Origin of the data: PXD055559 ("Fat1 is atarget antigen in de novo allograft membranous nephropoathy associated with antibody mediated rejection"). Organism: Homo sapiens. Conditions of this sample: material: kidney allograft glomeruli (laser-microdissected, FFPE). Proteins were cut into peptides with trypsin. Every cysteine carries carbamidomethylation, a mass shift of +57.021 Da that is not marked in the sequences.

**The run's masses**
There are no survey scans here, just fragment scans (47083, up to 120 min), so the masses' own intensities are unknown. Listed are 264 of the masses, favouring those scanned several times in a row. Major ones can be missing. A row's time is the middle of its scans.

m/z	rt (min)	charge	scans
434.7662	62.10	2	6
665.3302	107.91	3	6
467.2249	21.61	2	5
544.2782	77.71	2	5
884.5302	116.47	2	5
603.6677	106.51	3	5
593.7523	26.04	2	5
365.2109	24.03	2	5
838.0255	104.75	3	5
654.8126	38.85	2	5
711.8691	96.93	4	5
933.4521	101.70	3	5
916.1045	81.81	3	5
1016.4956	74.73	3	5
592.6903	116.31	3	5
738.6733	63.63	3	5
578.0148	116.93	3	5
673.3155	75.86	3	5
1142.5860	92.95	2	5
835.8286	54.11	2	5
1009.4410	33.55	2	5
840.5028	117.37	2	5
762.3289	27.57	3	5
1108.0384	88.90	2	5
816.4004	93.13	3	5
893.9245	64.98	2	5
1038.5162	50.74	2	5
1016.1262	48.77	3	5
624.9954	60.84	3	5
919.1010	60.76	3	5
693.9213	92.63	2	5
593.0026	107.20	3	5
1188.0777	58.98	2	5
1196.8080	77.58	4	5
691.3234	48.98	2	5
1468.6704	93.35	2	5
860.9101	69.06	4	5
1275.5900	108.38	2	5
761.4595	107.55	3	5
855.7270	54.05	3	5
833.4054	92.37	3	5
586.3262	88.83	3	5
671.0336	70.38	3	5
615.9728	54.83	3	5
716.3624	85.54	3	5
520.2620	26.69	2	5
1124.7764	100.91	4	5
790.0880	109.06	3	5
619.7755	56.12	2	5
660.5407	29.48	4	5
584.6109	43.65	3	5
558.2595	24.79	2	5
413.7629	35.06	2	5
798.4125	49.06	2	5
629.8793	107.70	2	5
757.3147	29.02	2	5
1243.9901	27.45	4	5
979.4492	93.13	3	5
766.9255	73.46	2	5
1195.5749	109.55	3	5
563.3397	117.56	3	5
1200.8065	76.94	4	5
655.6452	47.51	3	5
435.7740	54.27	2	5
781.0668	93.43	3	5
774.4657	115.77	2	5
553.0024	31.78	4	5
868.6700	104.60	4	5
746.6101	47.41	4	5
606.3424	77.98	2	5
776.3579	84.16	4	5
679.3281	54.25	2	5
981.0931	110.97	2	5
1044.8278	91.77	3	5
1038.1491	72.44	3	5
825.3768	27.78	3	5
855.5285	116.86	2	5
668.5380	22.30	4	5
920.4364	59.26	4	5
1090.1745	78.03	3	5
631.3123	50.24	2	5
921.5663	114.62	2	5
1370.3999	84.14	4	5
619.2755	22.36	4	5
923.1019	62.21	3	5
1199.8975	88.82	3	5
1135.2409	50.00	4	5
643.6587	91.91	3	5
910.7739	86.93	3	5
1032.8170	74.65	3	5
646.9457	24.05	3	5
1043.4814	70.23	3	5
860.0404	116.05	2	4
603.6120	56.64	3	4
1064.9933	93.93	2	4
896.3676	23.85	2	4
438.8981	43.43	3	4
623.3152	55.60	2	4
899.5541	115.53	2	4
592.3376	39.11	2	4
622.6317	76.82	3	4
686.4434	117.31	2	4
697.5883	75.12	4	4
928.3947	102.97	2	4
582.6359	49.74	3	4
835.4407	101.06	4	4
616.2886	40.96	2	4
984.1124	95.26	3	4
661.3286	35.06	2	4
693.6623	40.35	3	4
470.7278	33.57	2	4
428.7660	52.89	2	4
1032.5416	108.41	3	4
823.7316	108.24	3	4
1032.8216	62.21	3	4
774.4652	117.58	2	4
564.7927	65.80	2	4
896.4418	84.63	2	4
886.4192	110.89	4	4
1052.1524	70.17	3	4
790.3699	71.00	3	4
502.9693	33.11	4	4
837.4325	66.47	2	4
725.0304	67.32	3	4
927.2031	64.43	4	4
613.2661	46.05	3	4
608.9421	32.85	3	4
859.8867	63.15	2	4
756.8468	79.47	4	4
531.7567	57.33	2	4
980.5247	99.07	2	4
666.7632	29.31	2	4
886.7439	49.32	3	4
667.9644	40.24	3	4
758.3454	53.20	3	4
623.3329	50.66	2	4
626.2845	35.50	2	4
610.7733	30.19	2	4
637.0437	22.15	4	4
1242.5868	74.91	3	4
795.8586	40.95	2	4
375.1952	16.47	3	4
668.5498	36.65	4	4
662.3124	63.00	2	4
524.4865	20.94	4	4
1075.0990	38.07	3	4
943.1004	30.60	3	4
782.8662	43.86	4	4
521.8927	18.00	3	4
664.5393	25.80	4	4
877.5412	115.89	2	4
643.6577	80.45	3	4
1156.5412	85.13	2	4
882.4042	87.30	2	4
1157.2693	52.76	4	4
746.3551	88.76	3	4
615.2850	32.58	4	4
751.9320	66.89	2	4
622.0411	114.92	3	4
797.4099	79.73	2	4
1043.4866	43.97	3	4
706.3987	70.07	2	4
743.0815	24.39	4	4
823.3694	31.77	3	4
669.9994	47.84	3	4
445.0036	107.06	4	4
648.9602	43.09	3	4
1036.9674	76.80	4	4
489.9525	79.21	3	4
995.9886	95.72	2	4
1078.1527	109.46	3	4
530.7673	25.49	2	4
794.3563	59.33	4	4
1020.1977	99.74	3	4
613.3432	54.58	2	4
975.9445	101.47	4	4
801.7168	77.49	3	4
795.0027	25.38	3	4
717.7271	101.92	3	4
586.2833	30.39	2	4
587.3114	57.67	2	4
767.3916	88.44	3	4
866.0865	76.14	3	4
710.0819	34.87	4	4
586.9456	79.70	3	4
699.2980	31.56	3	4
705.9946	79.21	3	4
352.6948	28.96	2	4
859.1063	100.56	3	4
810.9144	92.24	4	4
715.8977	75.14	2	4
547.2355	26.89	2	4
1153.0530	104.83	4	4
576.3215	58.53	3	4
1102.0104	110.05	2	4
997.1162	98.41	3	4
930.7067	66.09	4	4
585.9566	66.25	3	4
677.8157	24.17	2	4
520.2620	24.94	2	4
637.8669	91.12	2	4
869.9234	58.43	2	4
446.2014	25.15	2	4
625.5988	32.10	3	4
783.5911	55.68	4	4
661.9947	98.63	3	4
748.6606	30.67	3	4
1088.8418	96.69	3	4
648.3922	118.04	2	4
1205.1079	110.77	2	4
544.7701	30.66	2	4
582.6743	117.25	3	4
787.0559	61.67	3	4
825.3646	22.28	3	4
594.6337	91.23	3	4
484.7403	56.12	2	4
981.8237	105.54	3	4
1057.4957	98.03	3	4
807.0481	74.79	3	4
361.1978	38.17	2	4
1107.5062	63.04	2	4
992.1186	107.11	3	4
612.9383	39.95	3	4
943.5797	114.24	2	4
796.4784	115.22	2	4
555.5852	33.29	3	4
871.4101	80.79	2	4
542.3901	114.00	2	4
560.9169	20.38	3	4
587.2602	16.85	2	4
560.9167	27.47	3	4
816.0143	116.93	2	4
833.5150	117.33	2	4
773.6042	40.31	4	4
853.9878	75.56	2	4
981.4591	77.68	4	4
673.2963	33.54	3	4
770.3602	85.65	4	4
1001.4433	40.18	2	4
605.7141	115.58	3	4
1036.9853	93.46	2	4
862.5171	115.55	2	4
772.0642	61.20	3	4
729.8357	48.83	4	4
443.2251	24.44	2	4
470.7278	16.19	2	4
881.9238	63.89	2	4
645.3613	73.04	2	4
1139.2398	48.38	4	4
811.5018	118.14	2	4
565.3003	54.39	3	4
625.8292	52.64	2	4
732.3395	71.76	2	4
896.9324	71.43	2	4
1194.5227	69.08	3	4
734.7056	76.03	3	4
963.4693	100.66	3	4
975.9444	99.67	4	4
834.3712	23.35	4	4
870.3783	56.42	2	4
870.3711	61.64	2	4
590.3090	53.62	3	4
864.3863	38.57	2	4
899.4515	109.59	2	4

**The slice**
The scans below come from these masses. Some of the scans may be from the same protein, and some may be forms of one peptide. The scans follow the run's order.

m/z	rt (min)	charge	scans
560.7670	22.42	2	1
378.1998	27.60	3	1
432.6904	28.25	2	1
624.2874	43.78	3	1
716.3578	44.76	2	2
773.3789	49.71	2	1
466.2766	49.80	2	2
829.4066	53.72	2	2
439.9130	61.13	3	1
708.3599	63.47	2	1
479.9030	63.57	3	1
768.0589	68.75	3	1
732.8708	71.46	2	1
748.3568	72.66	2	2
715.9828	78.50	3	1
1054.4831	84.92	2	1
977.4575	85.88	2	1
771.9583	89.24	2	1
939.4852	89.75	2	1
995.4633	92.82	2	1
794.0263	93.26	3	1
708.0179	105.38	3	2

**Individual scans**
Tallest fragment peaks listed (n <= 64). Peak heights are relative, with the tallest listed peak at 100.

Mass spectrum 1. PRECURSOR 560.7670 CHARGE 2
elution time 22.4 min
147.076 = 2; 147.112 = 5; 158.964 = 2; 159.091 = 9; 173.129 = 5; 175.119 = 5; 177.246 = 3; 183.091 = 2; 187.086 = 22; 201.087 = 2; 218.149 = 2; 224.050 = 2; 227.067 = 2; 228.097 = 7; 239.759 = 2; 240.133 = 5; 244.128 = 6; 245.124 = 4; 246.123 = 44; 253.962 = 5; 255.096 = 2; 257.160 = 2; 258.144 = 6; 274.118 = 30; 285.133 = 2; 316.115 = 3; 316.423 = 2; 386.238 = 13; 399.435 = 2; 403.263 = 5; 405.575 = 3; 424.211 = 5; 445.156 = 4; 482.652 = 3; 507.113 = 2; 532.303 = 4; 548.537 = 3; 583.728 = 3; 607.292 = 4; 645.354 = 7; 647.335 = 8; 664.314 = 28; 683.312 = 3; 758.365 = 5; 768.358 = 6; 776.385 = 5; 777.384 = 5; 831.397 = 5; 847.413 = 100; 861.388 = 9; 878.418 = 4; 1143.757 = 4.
Fragment ions: [(147.112, "y(1) +K"), (403.263, "y(3) +KQ"), (532.303, "y(4) +E"), (647.335, "y(5) +D"), (776.385, "y(6) +E"), (847.413, "y(7) +A"), (424.211, "y(7)++"), (274.118, "b(2) +SW"), (257.160, "y(2)-H2O"), (258.144, "y(2)-NH3"), (386.238, "y(3)-NH3"), (758.365, "y(6)-H2O"), (246.123, "a(2)"), (201.087, "internal AE"), (316.115, "internal AED"), (445.156, "internal AEDE"), (159.091, "imm W")]
Candidate: SWAEDEKQK
Certainty: 99%

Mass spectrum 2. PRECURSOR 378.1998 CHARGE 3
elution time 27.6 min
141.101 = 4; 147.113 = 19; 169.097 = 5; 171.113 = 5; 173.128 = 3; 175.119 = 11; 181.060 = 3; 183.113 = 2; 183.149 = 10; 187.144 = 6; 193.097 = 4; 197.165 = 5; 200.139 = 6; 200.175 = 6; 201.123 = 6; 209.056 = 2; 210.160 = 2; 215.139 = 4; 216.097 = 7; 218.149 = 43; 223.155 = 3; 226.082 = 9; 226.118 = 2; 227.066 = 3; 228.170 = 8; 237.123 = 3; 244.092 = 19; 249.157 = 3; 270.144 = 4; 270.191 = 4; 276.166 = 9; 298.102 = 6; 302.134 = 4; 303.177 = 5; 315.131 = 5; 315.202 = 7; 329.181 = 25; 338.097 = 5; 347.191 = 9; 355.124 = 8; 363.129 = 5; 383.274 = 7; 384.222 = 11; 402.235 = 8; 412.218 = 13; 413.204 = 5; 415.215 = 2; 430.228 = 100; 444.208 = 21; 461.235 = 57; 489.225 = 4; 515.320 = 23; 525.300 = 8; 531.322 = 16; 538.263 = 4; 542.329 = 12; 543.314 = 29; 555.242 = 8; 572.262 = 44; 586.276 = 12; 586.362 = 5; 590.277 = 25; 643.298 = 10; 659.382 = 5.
Fragment ions: [(147.113, "y(1) +K"), (218.149, "y(2) +A"), (347.191, "y(3) +E"), (461.235, "y(4) +N"), (590.277, "y(5) +E"), (228.170, "b(2) +KV"), (315.202, "b(3) +S"), (430.228, "b(4) +D"), (543.314, "b(5) +L"), (200.139, "y(2)-H2O"), (201.123, "y(2)-NH3"), (329.181, "y(3)-H2O"), (444.208, "y(4)-NH3"), (572.262, "y(5)-H2O"), (210.160, "b(2)-H2O"), (412.218, "b(4)-H2O"), (413.204, "b(4)-NH3"), (525.300, "b(5)-H2O"), (200.175, "a(2)"), (402.235, "a(4)"), (515.320, "a(5)"), (216.097, "internal EN-CO"), (226.082, "internal EN-H2O"), (244.092, "internal EN"), (302.134, "internal VSD"), (315.131, "internal NEA"), (415.215, "internal VSDL")]
Candidate: KVSDLENEAK
Certainty: 99%

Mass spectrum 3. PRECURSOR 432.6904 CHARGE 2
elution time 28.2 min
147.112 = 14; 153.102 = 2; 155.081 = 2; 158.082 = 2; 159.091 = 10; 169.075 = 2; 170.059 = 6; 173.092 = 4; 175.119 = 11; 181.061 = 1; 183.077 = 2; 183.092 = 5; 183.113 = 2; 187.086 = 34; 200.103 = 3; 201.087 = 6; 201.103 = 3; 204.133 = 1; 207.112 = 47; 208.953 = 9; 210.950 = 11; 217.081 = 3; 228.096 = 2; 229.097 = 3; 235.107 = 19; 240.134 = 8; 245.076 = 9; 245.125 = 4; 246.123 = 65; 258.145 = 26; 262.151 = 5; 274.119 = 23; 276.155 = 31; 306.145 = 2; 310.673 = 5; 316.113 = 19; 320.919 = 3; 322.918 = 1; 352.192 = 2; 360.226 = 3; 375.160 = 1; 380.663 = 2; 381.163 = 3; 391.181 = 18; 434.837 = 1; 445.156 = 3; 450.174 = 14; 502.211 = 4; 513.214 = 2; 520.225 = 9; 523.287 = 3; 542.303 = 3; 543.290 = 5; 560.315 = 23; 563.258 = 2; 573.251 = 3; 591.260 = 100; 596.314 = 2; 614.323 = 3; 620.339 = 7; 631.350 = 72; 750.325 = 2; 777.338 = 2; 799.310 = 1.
Relative to scan 1, this peptide measures about 256.15 Da lighter. Recurring here: scan 1's b(2) and y(1). Moved by the same mass: scan 1's y(4) to 276.155 (y(2) here), y(5) to 391.181 (y(3) here), y(6) to 520.225 (y(4) here), y(7) to 591.260 (y(5) here).
Fragment ions: [(147.112, "y(1) +K"), (276.155, "y(2) +E"), (391.181, "y(3) +D"), (520.225, "y(4) +E"), (591.260, "y(5) +A"), (777.338, "y(6) +W"), (274.119, "b(2) +SW"), (258.145, "y(2)-H2O"), (502.211, "y(4)-H2O"), (573.251, "y(5)-H2O"), (380.663, "y(6)-NH3++"), (246.123, "a(2)"), (173.092, "internal AE-CO"), (183.077, "internal AE-H2O"), (201.087, "internal AE"), (217.081, "internal ED-CO"), (245.076, "internal ED"), (316.113, "internal AED"), (445.156, "internal AEDE"), (159.091, "imm W")]
Candidate: SWAEDEK
Certainty: 99%

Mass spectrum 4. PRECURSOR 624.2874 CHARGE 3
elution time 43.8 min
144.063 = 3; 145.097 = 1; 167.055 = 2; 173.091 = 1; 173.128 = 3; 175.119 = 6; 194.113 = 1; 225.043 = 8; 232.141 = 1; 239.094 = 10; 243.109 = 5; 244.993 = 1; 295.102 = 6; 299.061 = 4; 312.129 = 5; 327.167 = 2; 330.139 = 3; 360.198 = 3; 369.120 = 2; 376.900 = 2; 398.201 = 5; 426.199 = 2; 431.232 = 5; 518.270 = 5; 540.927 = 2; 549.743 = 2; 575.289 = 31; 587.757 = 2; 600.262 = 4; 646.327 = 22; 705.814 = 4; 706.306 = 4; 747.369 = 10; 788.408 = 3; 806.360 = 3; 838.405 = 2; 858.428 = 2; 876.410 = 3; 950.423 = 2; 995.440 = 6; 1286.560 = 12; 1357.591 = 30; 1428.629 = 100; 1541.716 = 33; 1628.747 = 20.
Fragment ions: [(175.119, "y(1) +R"), (232.141, "y(2) +G"), (360.198, "y(3) +Q"), (431.232, "y(4) +A"), (518.270, "y(5) +S"), (575.289, "y(6) +G"), (646.327, "y(7) +A"), (747.369, "y(8) +T"), (876.410, "y(9) +E"), (549.743, "y(11)++ +AE(na)"), (600.262, "y(12)++ +T"), (1286.560, "y(13) +S"), (1357.591, "y(14) +A"), (1428.629, "y(15) +A"), (1541.716, "y(16) +L"), (1628.747, "y(17) +S"), (243.109, "b(3) +AGN"), (330.139, "b(4) +S"), (995.440, "b(11)"), (705.814, "y(15)-H2O++"), (706.306, "y(15)-NH3++"), (806.360, "y(17)-NH3++"), (312.129, "b(4)-H2O"), (426.199, "b(5)-NH3"), (145.097, "internal TA-CO"), (173.091, "internal TA")]
Candidate: AGNSLAASTAEETAGSAQGR + a sodium ion in place of a proton (+21.982 Da) (site open)
Certainty: 90%

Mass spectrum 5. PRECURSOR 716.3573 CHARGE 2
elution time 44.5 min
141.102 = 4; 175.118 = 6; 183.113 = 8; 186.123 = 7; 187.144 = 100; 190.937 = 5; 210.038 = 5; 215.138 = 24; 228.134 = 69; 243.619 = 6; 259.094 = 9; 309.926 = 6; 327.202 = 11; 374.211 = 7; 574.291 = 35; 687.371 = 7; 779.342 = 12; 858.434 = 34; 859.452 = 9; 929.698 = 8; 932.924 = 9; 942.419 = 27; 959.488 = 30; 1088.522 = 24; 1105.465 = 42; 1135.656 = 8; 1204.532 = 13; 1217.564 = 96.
Fragment ions: [(175.118, "y(1) +R"), (374.211, "y(3) +QA"), (574.291, "y(5) +AE"), (687.371, "y(6) +L"), (858.434, "y(8) +GN"), (959.488, "y(9) +T"), (1088.522, "y(10) +E"), (1217.564, "y(11) +E"), (215.138, "b(2) +TI"), (187.144, "a(2)"), (228.134, "internal NL")]
Candidate: TIEETGNLAEQAR
Certainty: 99%

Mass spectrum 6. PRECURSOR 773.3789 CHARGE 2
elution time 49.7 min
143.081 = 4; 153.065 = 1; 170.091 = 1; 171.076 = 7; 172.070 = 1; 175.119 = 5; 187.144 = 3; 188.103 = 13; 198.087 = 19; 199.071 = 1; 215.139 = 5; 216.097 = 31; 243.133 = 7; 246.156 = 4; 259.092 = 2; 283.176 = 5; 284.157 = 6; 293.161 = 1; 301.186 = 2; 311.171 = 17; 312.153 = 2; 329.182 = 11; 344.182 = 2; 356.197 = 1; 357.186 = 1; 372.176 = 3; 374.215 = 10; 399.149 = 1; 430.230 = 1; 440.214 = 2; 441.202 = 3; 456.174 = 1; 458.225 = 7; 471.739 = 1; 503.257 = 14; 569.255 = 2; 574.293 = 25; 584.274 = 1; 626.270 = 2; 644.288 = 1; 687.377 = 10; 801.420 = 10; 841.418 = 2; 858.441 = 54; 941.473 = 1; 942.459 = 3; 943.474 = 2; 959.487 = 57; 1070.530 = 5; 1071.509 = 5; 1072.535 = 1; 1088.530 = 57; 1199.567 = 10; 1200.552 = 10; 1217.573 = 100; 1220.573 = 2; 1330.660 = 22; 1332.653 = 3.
Relative to scan 5, the neutral mass is about 114.04 Da heavier. Shared peaks include that scan's y(1), y(3), y(5), y(6), y(8), y(9), y(10) and y(11). Moved by the same mass: scan 5's b(2) to 329.182 (b(3) here).
Fragment ions: [(175.119, "y(1) +R"), (246.156, "y(2) +A"), (374.215, "y(3) +Q"), (503.257, "y(4) +E"), (574.293, "y(5) +A"), (687.377, "y(6) +L"), (801.420, "y(7) +N"), (858.441, "y(8) +G"), (959.487, "y(9) +T"), (1088.530, "y(10) +E"), (1217.573, "y(11) +E"), (1330.660, "y(12) +I"), (216.097, "b(2) +NT"), (329.182, "b(3) +I"), (458.225, "b(4) +E"), (357.186, "y(3)-NH3"), (841.418, "y(8)-NH3"), (941.473, "y(9)-H2O"), (942.459, "y(9)-NH3"), (471.739, "y(9)-NH3++"), (1070.530, "y(10)-H2O"), (1071.509, "y(10)-NH3"), (1199.567, "y(11)-H2O"), (1200.552, "y(11)-NH3"), (198.087, "b(2)-H2O"), (199.071, "b(2)-NH3"), (311.171, "b(3)-H2O"), (312.153, "b(3)-NH3"), (440.214, "b(4)-H2O"), (569.255, "b(5)-H2O"), (188.103, "a(2)"), (301.186, "a(3)"), (430.230, "a(4)"), (172.070, "internal GN"), (187.144, "internal TI-CO"), (215.139, "internal TI"), (243.133, "internal IE"), (259.092, "internal EE"), (344.182, "internal TIE"), (372.176, "internal IEE")]
Candidate: NTIEETGNLAEQAR
Certainty: 99%

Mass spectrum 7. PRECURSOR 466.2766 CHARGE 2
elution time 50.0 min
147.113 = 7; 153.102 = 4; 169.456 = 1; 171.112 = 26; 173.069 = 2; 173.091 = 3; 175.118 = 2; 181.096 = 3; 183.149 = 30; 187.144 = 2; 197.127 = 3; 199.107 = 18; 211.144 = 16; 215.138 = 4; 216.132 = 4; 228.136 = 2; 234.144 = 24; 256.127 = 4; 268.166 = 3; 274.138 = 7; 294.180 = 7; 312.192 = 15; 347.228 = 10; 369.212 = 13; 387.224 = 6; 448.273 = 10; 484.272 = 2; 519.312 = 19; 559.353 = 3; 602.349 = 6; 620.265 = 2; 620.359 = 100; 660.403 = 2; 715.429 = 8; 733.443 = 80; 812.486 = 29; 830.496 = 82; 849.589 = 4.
Fragment ions: [(147.113, "y(1) +K"), (234.144, "y(2) +S"), (347.228, "y(3) +L"), (448.273, "y(4) +T"), (519.312, "y(5) +A"), (620.359, "y(6) +T"), (733.443, "y(7) +L"), (830.496, "y(8) +P"), (199.107, "b(2) +TP"), (312.192, "b(3) +L"), (484.272, "b(5) +TA"), (216.132, "y(2)-H2O"), (602.349, "y(6)-H2O"), (715.429, "y(7)-H2O"), (812.486, "y(8)-H2O"), (181.096, "b(2)-H2O"), (294.180, "b(3)-H2O"), (171.112, "a(2)"), (173.091, "internal TA"), (183.149, "internal PL-CO"), (187.144, "internal LT-CO"), (197.127, "internal LT-H2O"), (211.144, "internal PL"), (215.138, "internal LT"), (256.127, "internal TAT-H2O"), (274.138, "internal TAT"), (387.224, "internal LTAT")]
Candidate: TPLTATLSK
Certainty: 99%

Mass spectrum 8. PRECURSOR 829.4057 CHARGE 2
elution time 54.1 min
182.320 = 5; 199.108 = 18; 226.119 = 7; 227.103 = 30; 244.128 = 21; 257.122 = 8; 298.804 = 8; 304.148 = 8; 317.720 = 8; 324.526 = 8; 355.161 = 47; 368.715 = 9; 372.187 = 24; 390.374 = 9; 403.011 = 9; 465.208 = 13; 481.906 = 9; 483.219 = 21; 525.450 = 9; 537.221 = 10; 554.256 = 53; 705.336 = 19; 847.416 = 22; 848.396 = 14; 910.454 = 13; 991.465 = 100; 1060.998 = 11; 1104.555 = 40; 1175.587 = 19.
Fragment ions: [(705.336, "y(7)"), (847.416, "y(9) +AA"), (991.465, "y(11) +GS"), (1104.555, "y(12) +L"), (1175.587, "y(13) +A"), (227.103, "b(2) +(+26)-EA"), (355.161, "b(3) +Q"), (483.219, "b(4) +Q"), (554.256, "b(5) +A"), (465.208, "b(4)-H2O"), (199.108, "a(2)"), (257.122, "internal QQ")]
Candidate: (+26)-EAQQALGSAAADATEAK
Certainty: 40%
Next best: another sequence or form, probability 60%

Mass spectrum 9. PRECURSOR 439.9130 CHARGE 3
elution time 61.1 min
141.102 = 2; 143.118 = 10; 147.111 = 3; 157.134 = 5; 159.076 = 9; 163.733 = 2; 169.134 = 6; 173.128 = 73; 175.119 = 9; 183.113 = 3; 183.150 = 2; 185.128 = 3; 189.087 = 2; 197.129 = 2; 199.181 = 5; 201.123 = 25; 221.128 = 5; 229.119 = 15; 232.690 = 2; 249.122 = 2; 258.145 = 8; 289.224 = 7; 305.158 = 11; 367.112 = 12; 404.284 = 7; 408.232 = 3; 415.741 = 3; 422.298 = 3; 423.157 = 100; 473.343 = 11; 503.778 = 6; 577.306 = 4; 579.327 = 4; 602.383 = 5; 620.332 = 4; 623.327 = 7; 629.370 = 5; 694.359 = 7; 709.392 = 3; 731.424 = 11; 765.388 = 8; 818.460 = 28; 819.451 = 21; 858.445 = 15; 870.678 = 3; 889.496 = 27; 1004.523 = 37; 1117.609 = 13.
Fragment ions: [(147.111, "y(1) +K"), (289.224, "y(2) +K(me)"), (473.343, "y(4) +AI"), (602.383, "y(5) +E"), (731.424, "y(6) +E"), (818.460, "y(7) +S"), (889.496, "y(8) +A"), (1004.523, "y(9) +D"), (1117.609, "y(10) +L"), (201.123, "b(2) +SL"), (183.113, "b(2)-H2O"), (577.306, "b(11)-H2O++"), (173.128, "a(2)"), (157.134, "internal AI-CO"), (159.076, "internal AS"), (185.128, "internal AI"), (229.119, "internal LD")]
Candidate: SLLDASEEAIK(me)K
Certainty: 80%
Next best: SLLDASEEAIKK(me), probability 10%
Localization is not certain.

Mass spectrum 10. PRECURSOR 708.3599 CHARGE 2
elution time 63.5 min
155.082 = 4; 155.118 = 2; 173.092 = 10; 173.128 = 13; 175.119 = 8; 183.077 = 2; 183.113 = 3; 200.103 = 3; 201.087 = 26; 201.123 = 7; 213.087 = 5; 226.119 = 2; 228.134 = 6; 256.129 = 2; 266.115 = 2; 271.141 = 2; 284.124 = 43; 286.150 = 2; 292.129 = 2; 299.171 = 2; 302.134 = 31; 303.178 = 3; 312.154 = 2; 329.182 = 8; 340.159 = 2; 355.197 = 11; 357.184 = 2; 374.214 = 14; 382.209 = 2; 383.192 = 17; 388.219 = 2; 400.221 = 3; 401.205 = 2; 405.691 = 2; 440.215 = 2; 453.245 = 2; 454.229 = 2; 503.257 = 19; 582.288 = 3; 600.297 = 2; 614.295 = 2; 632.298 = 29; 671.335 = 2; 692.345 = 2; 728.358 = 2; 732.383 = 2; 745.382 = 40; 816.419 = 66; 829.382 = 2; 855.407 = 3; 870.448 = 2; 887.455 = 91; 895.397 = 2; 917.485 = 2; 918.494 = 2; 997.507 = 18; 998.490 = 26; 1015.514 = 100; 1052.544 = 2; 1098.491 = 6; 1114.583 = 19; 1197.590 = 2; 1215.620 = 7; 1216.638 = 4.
Fragment ions: [(175.119, "y(1) +R"), (303.178, "y(2) +Q"), (374.214, "y(3) +A"), (503.257, "y(4) +E"), (632.298, "y(5) +E"), (745.382, "y(6) +L"), (816.419, "y(7) +A"), (887.455, "y(8) +A"), (1015.514, "y(9) +Q"), (1114.583, "y(10) +V"), (1215.620, "y(11) +T"), (201.087, "b(2) +AE"), (302.134, "b(3) +T"), (401.205, "b(4) +V"), (600.297, "b(6) +QA"), (671.335, "b(7) +A"), (286.150, "y(2)-NH3"), (357.184, "y(3)-NH3"), (728.358, "y(6)-NH3"), (997.507, "y(9)-H2O"), (998.490, "y(9)-NH3"), (183.077, "b(2)-H2O"), (284.124, "b(3)-H2O"), (383.192, "b(4)-H2O"), (582.288, "b(6)-H2O"), (173.092, "a(2)"), (173.128, "internal TV-CO"), (183.113, "internal TV-H2O"), (200.103, "internal QA"), (201.123, "internal TV"), (228.134, "internal VQ"), (271.141, "internal QAA"), (299.171, "internal VQA"), (329.182, "internal TVQ"), (400.221, "internal TVQA")]
Candidate: AETVQAALEEAQR
Certainty: 99%

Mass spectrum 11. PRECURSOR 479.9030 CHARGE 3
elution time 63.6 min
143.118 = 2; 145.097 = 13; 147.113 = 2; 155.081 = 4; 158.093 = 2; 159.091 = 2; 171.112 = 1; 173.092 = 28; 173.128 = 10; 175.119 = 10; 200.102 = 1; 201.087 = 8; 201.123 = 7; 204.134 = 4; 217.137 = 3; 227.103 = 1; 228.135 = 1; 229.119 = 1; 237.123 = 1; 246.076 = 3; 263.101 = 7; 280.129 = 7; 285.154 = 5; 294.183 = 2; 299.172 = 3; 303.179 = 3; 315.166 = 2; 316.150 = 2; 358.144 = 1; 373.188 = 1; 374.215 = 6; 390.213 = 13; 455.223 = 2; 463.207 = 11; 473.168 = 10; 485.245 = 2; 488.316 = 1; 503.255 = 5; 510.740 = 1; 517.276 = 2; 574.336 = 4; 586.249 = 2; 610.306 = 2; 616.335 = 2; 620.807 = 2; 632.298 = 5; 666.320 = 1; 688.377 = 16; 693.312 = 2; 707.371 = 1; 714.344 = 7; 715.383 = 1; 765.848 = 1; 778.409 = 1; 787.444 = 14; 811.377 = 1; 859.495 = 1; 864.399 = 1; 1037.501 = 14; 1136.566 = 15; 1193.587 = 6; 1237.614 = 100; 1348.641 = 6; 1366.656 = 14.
Fragment ions: none
Candidate: no peptide assigned

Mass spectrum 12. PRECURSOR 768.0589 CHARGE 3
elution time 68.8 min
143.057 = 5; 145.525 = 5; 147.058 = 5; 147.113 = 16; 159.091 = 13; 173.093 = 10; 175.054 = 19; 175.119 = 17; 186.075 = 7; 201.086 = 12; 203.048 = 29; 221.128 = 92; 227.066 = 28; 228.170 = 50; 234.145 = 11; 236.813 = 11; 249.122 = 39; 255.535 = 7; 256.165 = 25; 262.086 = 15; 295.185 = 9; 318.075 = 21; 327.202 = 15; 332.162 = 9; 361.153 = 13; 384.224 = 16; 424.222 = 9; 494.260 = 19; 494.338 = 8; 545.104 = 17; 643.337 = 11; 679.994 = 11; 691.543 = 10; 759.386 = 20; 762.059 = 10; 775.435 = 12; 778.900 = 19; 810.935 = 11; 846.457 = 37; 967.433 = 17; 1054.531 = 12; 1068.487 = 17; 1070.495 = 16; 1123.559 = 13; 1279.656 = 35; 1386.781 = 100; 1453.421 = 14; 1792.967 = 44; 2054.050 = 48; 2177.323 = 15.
Fragment ions: [(147.113, "y(1) +K"), (234.145, "y(2) +S"), (1386.781, "y(13)"), (775.435, "y(14)++ +Y"), (810.935, "y(15)++ +A"), (846.457, "y(16)++ +A"), (1792.967, "y(17) +T"), (2054.050, "y(19) +TC"), (249.122, "b(2) +TF"), (332.162, "b(3)-H2O"), (221.128, "a(2)"), (762.059, "precursor-H2O+++"), (173.093, "internal TA"), (262.086, "internal TC")]
Candidate: TFTCTAAYPESK(me)TPLTATLSK
Certainty: 30%
Next best: TFTCTAAYPE(me)SKTPLTATLSK, probability 5%; another sequence or form, probability 65%
Localization is not certain.

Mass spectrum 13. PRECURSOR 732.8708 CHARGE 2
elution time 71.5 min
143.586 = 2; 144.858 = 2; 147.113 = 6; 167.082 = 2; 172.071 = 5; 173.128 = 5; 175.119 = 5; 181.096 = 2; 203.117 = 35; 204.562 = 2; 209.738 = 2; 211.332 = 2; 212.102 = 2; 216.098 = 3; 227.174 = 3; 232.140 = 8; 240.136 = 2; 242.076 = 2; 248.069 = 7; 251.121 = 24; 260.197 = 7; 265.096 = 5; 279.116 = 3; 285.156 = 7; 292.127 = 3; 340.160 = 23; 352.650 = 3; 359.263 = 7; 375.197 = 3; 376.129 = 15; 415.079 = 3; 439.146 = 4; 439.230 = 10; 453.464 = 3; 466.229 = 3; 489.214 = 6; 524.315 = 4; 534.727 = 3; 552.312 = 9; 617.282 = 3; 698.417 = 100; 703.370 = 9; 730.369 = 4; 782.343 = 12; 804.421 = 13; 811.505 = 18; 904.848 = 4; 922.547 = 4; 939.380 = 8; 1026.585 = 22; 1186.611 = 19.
Fragment ions: [(147.113, "y(1) +K"), (260.197, "y(2) +L"), (359.263, "y(3) +V"), (698.417, "y(6) +PNQ"), (811.505, "y(7) +L"), (1026.585, "y(9) +SQ"), (1186.611, "y(10) +C"), (279.116, "b(2) +FM"), (439.146, "b(3) +C"), (251.121, "a(2)"), (212.102, "internal PN"), (216.098, "internal SQ"), (248.069, "internal CS"), (340.160, "internal PNQ"), (376.129, "internal CSQ"), (439.230, "internal PNQV"), (489.214, "internal CSQL"), (552.312, "internal PNQVL")]
Candidate: FMCSQLPNQVLK
Certainty: 99%

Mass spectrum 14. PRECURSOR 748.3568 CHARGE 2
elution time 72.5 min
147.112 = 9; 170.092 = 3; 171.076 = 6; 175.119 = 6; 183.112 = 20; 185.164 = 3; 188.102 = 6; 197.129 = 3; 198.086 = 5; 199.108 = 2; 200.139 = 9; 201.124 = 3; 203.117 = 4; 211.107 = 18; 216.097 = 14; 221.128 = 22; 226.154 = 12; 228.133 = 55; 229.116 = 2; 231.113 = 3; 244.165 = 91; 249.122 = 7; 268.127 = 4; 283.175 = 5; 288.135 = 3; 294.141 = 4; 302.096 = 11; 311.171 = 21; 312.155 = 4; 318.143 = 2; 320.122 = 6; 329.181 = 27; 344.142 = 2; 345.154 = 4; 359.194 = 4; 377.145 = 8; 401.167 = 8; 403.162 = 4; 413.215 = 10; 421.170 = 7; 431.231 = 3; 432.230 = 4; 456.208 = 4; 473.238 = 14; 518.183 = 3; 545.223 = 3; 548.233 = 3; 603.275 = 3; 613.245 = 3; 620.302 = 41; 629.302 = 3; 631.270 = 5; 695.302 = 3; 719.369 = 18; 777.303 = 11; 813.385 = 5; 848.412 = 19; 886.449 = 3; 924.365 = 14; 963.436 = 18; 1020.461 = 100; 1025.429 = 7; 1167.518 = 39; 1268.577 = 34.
Fragment ions: [(147.112, "y(1) +K"), (244.165, "y(2) +P"), (359.194, "y(3) +D"), (473.238, "y(4) +N"), (620.302, "y(5) +F"), (719.369, "y(6) +V"), (848.412, "y(7) +E"), (963.436, "y(8) +D"), (1020.461, "y(9) +G"), (1167.518, "y(10) +F"), (1268.577, "y(11) +T"), (228.133, "b(2) +LN"), (329.181, "b(3) +T"), (226.154, "y(2)-H2O"), (456.208, "y(4)-NH3"), (603.275, "y(5)-NH3"), (211.107, "b(2)-NH3"), (311.171, "b(3)-H2O"), (312.155, "b(3)-NH3"), (631.270, "b(6)-NH3"), (200.139, "a(2)"), (188.102, "internal NT-CO"), (198.086, "internal NT-H2O"), (201.124, "internal EV-CO"), (216.097, "internal NT"), (221.128, "internal TF-CO"), (229.116, "internal EV"), (231.113, "internal TF-H2O"), (249.122, "internal TF"), (302.096, "internal GDE"), (320.122, "internal FGD"), (344.142, "internal DEV"), (377.145, "internal FND"), (401.167, "internal GDEV"), (421.170, "internal TFGD")]
Candidate: LNTFGDEVFNDPK
Certainty: 99%

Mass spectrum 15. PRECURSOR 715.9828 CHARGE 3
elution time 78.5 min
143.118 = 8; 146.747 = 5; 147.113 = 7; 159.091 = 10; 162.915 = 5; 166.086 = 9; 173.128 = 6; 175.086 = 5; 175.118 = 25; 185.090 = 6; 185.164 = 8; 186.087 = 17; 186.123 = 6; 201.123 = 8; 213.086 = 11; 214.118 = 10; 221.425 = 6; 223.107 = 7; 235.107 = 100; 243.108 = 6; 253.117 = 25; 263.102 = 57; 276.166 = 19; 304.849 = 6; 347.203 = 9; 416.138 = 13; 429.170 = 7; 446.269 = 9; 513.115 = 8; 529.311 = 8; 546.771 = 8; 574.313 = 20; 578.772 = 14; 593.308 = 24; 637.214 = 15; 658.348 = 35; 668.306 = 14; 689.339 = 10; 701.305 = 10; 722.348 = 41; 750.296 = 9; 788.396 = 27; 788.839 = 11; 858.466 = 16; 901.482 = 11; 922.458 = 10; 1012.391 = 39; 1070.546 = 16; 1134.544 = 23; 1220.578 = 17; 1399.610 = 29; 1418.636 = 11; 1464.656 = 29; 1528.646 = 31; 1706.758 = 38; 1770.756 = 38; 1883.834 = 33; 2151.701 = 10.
Fragment ions: [(175.118, "y(1) +R"), (276.166, "y(2) +T"), (347.203, "y(3) +A"), (446.269, "y(4) +V"), (593.308, "y(5) +M(ox)"), (722.348, "y(6) +E"), (922.458, "y(8) +SI"), (1134.544, "y(10) +PD"), (1399.610, "y(13) +GAD(na)"), (1528.646, "y(14) +E"), (1770.756, "y(16) +NQ"), (1883.834, "y(17) +L"), (263.102, "b(2) +DF"), (1012.391, "b(9)"), (529.311, "y(5)-CH4SO"), (658.348, "y(6)-CH4SO"), (858.466, "y(8)-CH4SO"), (1070.546, "y(10)-CH4SO"), (1464.656, "y(14)-CH4SO"), (1706.758, "y(16)-CH4SO"), (235.107, "a(2)"), (173.128, "internal SI-CO"), (185.090, "internal PD-CO"), (201.123, "internal SI"), (213.086, "internal PD"), (243.108, "internal NQ"), (429.170, "internal NQEG")]
Candidate: DFLNQEGADPDSIEM(ox)VATR and a sodium ion in place of a proton (+21.982 Da), position not fixed by the fragments
Certainty: 90%

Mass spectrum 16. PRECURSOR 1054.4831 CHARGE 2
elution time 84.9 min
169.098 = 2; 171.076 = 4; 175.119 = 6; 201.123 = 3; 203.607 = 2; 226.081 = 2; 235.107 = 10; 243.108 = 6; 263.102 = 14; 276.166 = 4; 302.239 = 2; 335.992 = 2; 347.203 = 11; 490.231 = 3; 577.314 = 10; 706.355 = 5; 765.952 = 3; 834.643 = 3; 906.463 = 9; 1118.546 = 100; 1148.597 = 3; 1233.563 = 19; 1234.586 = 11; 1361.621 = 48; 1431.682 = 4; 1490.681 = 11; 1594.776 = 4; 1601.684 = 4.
Compared with scan 15, the neutral mass is about 37.97 Da lighter. Shared peaks include that scan's b(2), y(1), y(2) and y(3). Moved by the same mass: that scan's y(13) to 1361.621, y(14) to 1490.681.
Fragment ions: [(175.119, "y(1) +R"), (276.166, "y(2) +T"), (347.203, "y(3) +A"), (577.314, "y(5) +MV"), (706.355, "y(6) +E"), (906.463, "y(8) +SI"), (1118.546, "y(10) +PD"), (1233.563, "y(11) +D"), (1361.621, "y(13) +GA"), (1490.681, "y(14) +E"), (263.102, "b(2) +DF"), (490.231, "b(4) +LN"), (1601.684, "y(15)-NH3"), (235.107, "a(2)"), (201.123, "internal SI"), (243.108, "internal NQ")]
Candidate: DFLNQEGADPDSIEMVATR
Certainty: 99%

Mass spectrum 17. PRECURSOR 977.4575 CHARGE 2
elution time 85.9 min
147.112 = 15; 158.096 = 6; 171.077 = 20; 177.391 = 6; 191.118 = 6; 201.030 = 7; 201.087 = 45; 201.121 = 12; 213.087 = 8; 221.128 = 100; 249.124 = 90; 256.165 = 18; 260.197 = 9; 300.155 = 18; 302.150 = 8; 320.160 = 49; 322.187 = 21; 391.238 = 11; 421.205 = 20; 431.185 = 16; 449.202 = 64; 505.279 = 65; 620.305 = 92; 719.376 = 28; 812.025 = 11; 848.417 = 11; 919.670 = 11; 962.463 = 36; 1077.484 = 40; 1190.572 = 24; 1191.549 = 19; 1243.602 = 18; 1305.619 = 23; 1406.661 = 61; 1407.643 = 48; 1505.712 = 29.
Fragment ions: [(147.112, "y(1) +K"), (260.197, "y(2) +L"), (391.238, "y(3) +M"), (505.279, "y(4) +N"), (620.305, "y(5) +N(deam)"), (719.376, "y(6) +V"), (848.417, "y(7) +E"), (962.463, "y(8) +N"), (1077.484, "y(9) +D"), (1190.572, "y(10) +L"), (1406.661, "y(12) +TD"), (1505.712, "y(13) +V"), (249.124, "b(2) +TF"), (320.160, "b(3) +A"), (449.202, "b(4) +E"), (302.150, "b(3)-H2O"), (221.128, "a(2)"), (421.205, "a(4)"), (201.087, "internal AE"), (201.121, "internal VT"), (300.155, "internal AEV")]
Candidate: TFAEVTDLDNEVN(deam)NMLK
Certainty: 95%

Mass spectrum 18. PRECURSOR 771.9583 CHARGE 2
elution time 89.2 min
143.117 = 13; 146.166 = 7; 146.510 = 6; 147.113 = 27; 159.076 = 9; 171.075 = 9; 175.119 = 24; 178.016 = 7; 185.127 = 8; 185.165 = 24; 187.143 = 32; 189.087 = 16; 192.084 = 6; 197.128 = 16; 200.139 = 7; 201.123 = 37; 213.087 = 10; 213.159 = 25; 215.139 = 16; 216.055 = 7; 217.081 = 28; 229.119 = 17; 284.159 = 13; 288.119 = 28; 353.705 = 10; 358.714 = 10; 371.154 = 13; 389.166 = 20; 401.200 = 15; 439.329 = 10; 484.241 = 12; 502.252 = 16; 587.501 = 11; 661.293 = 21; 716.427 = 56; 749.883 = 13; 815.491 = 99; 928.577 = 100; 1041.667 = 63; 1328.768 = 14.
Fragment ions: [(147.113, "y(1) +K"), (716.427, "y(6)"), (815.491, "y(7) +V"), (928.577, "y(8) +L"), (1041.667, "y(9) +L"), (1328.768, "y(12) +SEA"), (215.139, "b(2) +IT"), (502.252, "b(5) +SEA"), (197.128, "b(2)-H2O"), (284.159, "b(3)-H2O"), (484.241, "b(5)-H2O"), (187.143, "a(2)"), (171.075, "internal TS-H2O"), (185.127, "internal AL"), (185.165, "internal LV-CO"), (189.087, "internal TS"), (201.123, "internal VT"), (213.159, "internal LV"), (217.081, "internal SE"), (288.119, "internal SEA"), (389.166, "internal TSEA"), (401.200, "internal SEAL")]
Candidate: ITSEALLVTQQLVK
Certainty: 90%

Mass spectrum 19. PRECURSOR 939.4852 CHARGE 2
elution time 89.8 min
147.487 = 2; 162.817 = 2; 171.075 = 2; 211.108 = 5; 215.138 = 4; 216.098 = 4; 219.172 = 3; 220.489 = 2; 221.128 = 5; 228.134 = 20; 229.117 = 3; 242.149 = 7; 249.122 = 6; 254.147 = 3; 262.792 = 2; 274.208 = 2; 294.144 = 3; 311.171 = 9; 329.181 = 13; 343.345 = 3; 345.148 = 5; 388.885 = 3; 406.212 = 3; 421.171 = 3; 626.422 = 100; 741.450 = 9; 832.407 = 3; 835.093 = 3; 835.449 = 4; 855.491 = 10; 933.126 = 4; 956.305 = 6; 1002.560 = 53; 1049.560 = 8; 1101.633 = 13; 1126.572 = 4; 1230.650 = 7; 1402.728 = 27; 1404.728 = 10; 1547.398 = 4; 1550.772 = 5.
Against scan 14, the neutral mass is about 382.26 Da heavier. The peaks in common include that scan's b(2) and b(3). Shifted by that mass: that scan's y(2) to 626.422 (y(5) here), y(3) to 741.450 (y(6) here), y(4) to 855.491 (y(7) here), y(5) to 1002.560 (y(8) here), y(6) to 1101.633 (y(9) here).
Fragment ions: [(626.422, "y(5)"), (741.450, "y(6) +D"), (855.491, "y(7) +N"), (1002.560, "y(8) +F"), (1101.633, "y(9) +V"), (1402.728, "y(12) +GDE"), (228.134, "b(2) +LN"), (329.181, "b(3) +T"), (211.108, "b(2)-NH3"), (311.171, "b(3)-H2O"), (216.098, "internal NT"), (221.128, "internal TF-CO"), (229.117, "internal EV"), (249.122, "internal TF"), (421.171, "internal TFGD")]
Candidate: LNTFGDEVFNDPK(ac)VLK
Certainty: 55%
Next best: LNTFGDEVFNDPKVLK(ac), probability 35%
Localization is not certain.

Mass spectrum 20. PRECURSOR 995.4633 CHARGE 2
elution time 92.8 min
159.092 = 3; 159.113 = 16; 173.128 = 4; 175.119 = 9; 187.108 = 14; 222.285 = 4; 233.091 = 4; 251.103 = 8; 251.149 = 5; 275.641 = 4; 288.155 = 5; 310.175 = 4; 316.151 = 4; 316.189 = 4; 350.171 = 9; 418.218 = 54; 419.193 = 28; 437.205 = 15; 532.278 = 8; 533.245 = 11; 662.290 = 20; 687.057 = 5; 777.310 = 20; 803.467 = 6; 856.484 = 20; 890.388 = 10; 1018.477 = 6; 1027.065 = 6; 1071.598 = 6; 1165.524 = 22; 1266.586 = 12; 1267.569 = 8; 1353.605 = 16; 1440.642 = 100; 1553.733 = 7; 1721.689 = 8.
Fragment ions: [(175.119, "y(1) +R"), (418.218, "y(3) +GW"), (533.245, "y(4) +D"), (662.290, "y(5) +E"), (777.310, "y(6) +D"), (890.388, "y(7) +I"), (1018.477, "y(8) +Q"), (1165.524, "y(9) +F"), (1266.586, "y(10) +T"), (1353.605, "y(11) +S"), (1440.642, "y(12) +S"), (1553.733, "y(13) +I"), (187.108, "b(2) +SV"), (350.171, "b(3) +Y"), (437.205, "b(4) +S"), (419.193, "b(4)-H2O"), (532.278, "b(5)-H2O"), (159.113, "a(2)"), (233.091, "internal YS-H2O"), (251.103, "internal YS"), (288.155, "internal SIS"), (159.092, "imm W")]
Candidate: SVYSISSTFQIDEDGWR
Certainty: 99%

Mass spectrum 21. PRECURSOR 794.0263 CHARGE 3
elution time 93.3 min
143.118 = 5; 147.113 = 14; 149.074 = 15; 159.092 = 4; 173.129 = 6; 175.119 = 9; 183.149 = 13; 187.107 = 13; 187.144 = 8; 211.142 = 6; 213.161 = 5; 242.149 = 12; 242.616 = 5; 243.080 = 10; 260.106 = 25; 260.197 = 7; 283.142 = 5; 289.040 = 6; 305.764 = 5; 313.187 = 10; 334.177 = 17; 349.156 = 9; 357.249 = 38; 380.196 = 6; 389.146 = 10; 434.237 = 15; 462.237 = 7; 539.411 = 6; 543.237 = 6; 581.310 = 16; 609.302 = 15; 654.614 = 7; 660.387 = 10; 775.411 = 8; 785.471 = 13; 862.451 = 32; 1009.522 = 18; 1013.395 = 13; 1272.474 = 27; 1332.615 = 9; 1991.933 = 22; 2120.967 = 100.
Fragment ions: [(147.113, "y(1) +K"), (260.197, "y(2) +I"), (357.249, "y(3) +P"), (660.387, "y(6) +TTT"), (775.411, "y(7) +D"), (862.451, "y(8) +S"), (1009.522, "y(9) +F"), (1332.615, "y(12) +SD(na)V"), (1991.933, "y(18)"), (2120.967, "y(19) +E"), (260.106, "b(2) +MQ"), (389.146, "b(3) +E"), (1272.474, "b(11)"), (243.080, "b(2)-NH3"), (183.149, "internal PI-CO"), (187.107, "internal VS"), (211.142, "internal PI"), (334.177, "internal VFS")]
Candidate: MQEAMTQEVSDVFSDTTTPIK plus a sodium ion in place of a proton (+21.982 Da), site not determined
Certainty: 90%

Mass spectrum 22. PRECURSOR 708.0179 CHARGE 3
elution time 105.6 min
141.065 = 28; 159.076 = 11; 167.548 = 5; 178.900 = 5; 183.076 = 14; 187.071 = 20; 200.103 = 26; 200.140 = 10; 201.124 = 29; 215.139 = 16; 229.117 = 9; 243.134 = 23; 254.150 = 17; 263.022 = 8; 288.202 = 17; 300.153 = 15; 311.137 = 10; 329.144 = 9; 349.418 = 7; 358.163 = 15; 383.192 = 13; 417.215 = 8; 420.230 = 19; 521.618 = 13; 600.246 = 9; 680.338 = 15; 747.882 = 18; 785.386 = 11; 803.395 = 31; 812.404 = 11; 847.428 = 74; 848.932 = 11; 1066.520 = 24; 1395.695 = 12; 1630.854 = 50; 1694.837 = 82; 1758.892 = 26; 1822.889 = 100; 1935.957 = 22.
Fragment ions: [(420.230, "y(3) +CLK"), (680.338, "y(5) +LM(ox)"), (1066.520, "y(8) +KEE"), (1395.695, "y(11) +ESL"), (747.882, "y(12)++ +V"), (847.428, "y(14)++ +AQ"), (1822.889, "y(15) +E"), (1935.957, "y(16) +L"), (187.071, "b(2) +AD"), (300.153, "b(3) +L"), (803.395, "y(13)-NH3++"), (1758.892, "y(15)-CH4SO"), (159.076, "a(2)"), (200.103, "internal AQ"), (201.124, "internal SL"), (215.139, "internal LE-CO"), (229.117, "internal DL"), (243.134, "internal LE"), (311.137, "internal EAQ-H2O"), (329.144, "internal EAQ"), (358.163, "internal DLE")]
Candidate: ADLEAQVESLKEELM(ox)CLK
Certainty: 90%

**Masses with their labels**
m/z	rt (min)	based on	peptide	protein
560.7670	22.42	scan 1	SWAEDEKQK	LAMB2
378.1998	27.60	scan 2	KVSDLENEAK	LAMC1
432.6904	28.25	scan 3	SWAEDEK	LAMB2
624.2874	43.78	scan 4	AGNSLAASTAEETAGSAQGR and a sodium ion in place of a proton (+21.982 Da), position not fixed by the fragments	LAMB2
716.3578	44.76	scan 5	TIEETGNLAEQAR	LAMC1
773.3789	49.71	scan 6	NTIEETGNLAEQAR	LAMC1
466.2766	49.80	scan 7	TPLTATLSK	IGHA1
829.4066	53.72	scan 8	(+26)-EAQQALGSAAADATEAK (only a guess)	LAMC1, if the peptide is right
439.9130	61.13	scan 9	SLLDASEEAIK(me)K (site uncertain)	VCL
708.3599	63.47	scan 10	AETVQAALEEAQR	LAMB2
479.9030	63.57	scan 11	unlabelled	-
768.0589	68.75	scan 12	TFTCTAAYPESK(me)TPLTATLSK (only a guess)	IGHA1, if the peptide is right
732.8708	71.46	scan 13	FMCSQLPNQVLK	EHD4
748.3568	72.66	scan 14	LNTFGDEVFNDPK	LAMC1
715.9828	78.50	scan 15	DFLNQEGADPDSIEM(ox)VATR, carrying a sodium ion in place of a proton (+21.982 Da) at an undetermined site	LAMB2
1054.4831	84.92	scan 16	DFLNQEGADPDSIEMVATR	LAMB2
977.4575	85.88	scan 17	TFAEVTDLDNEVN(deam)NMLK	LAMC1
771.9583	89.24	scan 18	ITSEALLVTQQLVK	CAND1
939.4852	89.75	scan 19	LNTFGDEVFNDPK(ac)VLK (site uncertain)	LAMC1
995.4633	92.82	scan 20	SVYSISSTFQIDEDGWR	LAMC1
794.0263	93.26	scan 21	MQEAMTQEVSDVFSDTTTPIK and a sodium ion in place of a proton (+21.982 Da), position not fixed by the fragments	VCL
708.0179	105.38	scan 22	ADLEAQVESLKEELM(ox)CLK	KRT36 (or a close relative), a contaminant

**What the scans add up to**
- Scans 1, 3, 4, 10, 15 and 16: 5 peptides of Laminin subunit beta-2 (LAMB2, P55268). These scans cover residues 1521-1539, 1595-1616 and 1675-1694 of its 1798 residues.
- Scans 2, 5, 6, 14, 17, 19 and 20: 7 peptides of Laminin subunit gamma-1 (LAMC1, P11047). These scans cover residues 256-271, 511-527, 1122-1135, 1450-1466 and 1557-1566 of its 1609 residues. Scan 8 may belong here too.
- Scans 9 and 21: 2 peptides of Vinculin (VCL, P18206). These scans cover residues 587-607 and 721-732 of its 1134 residues.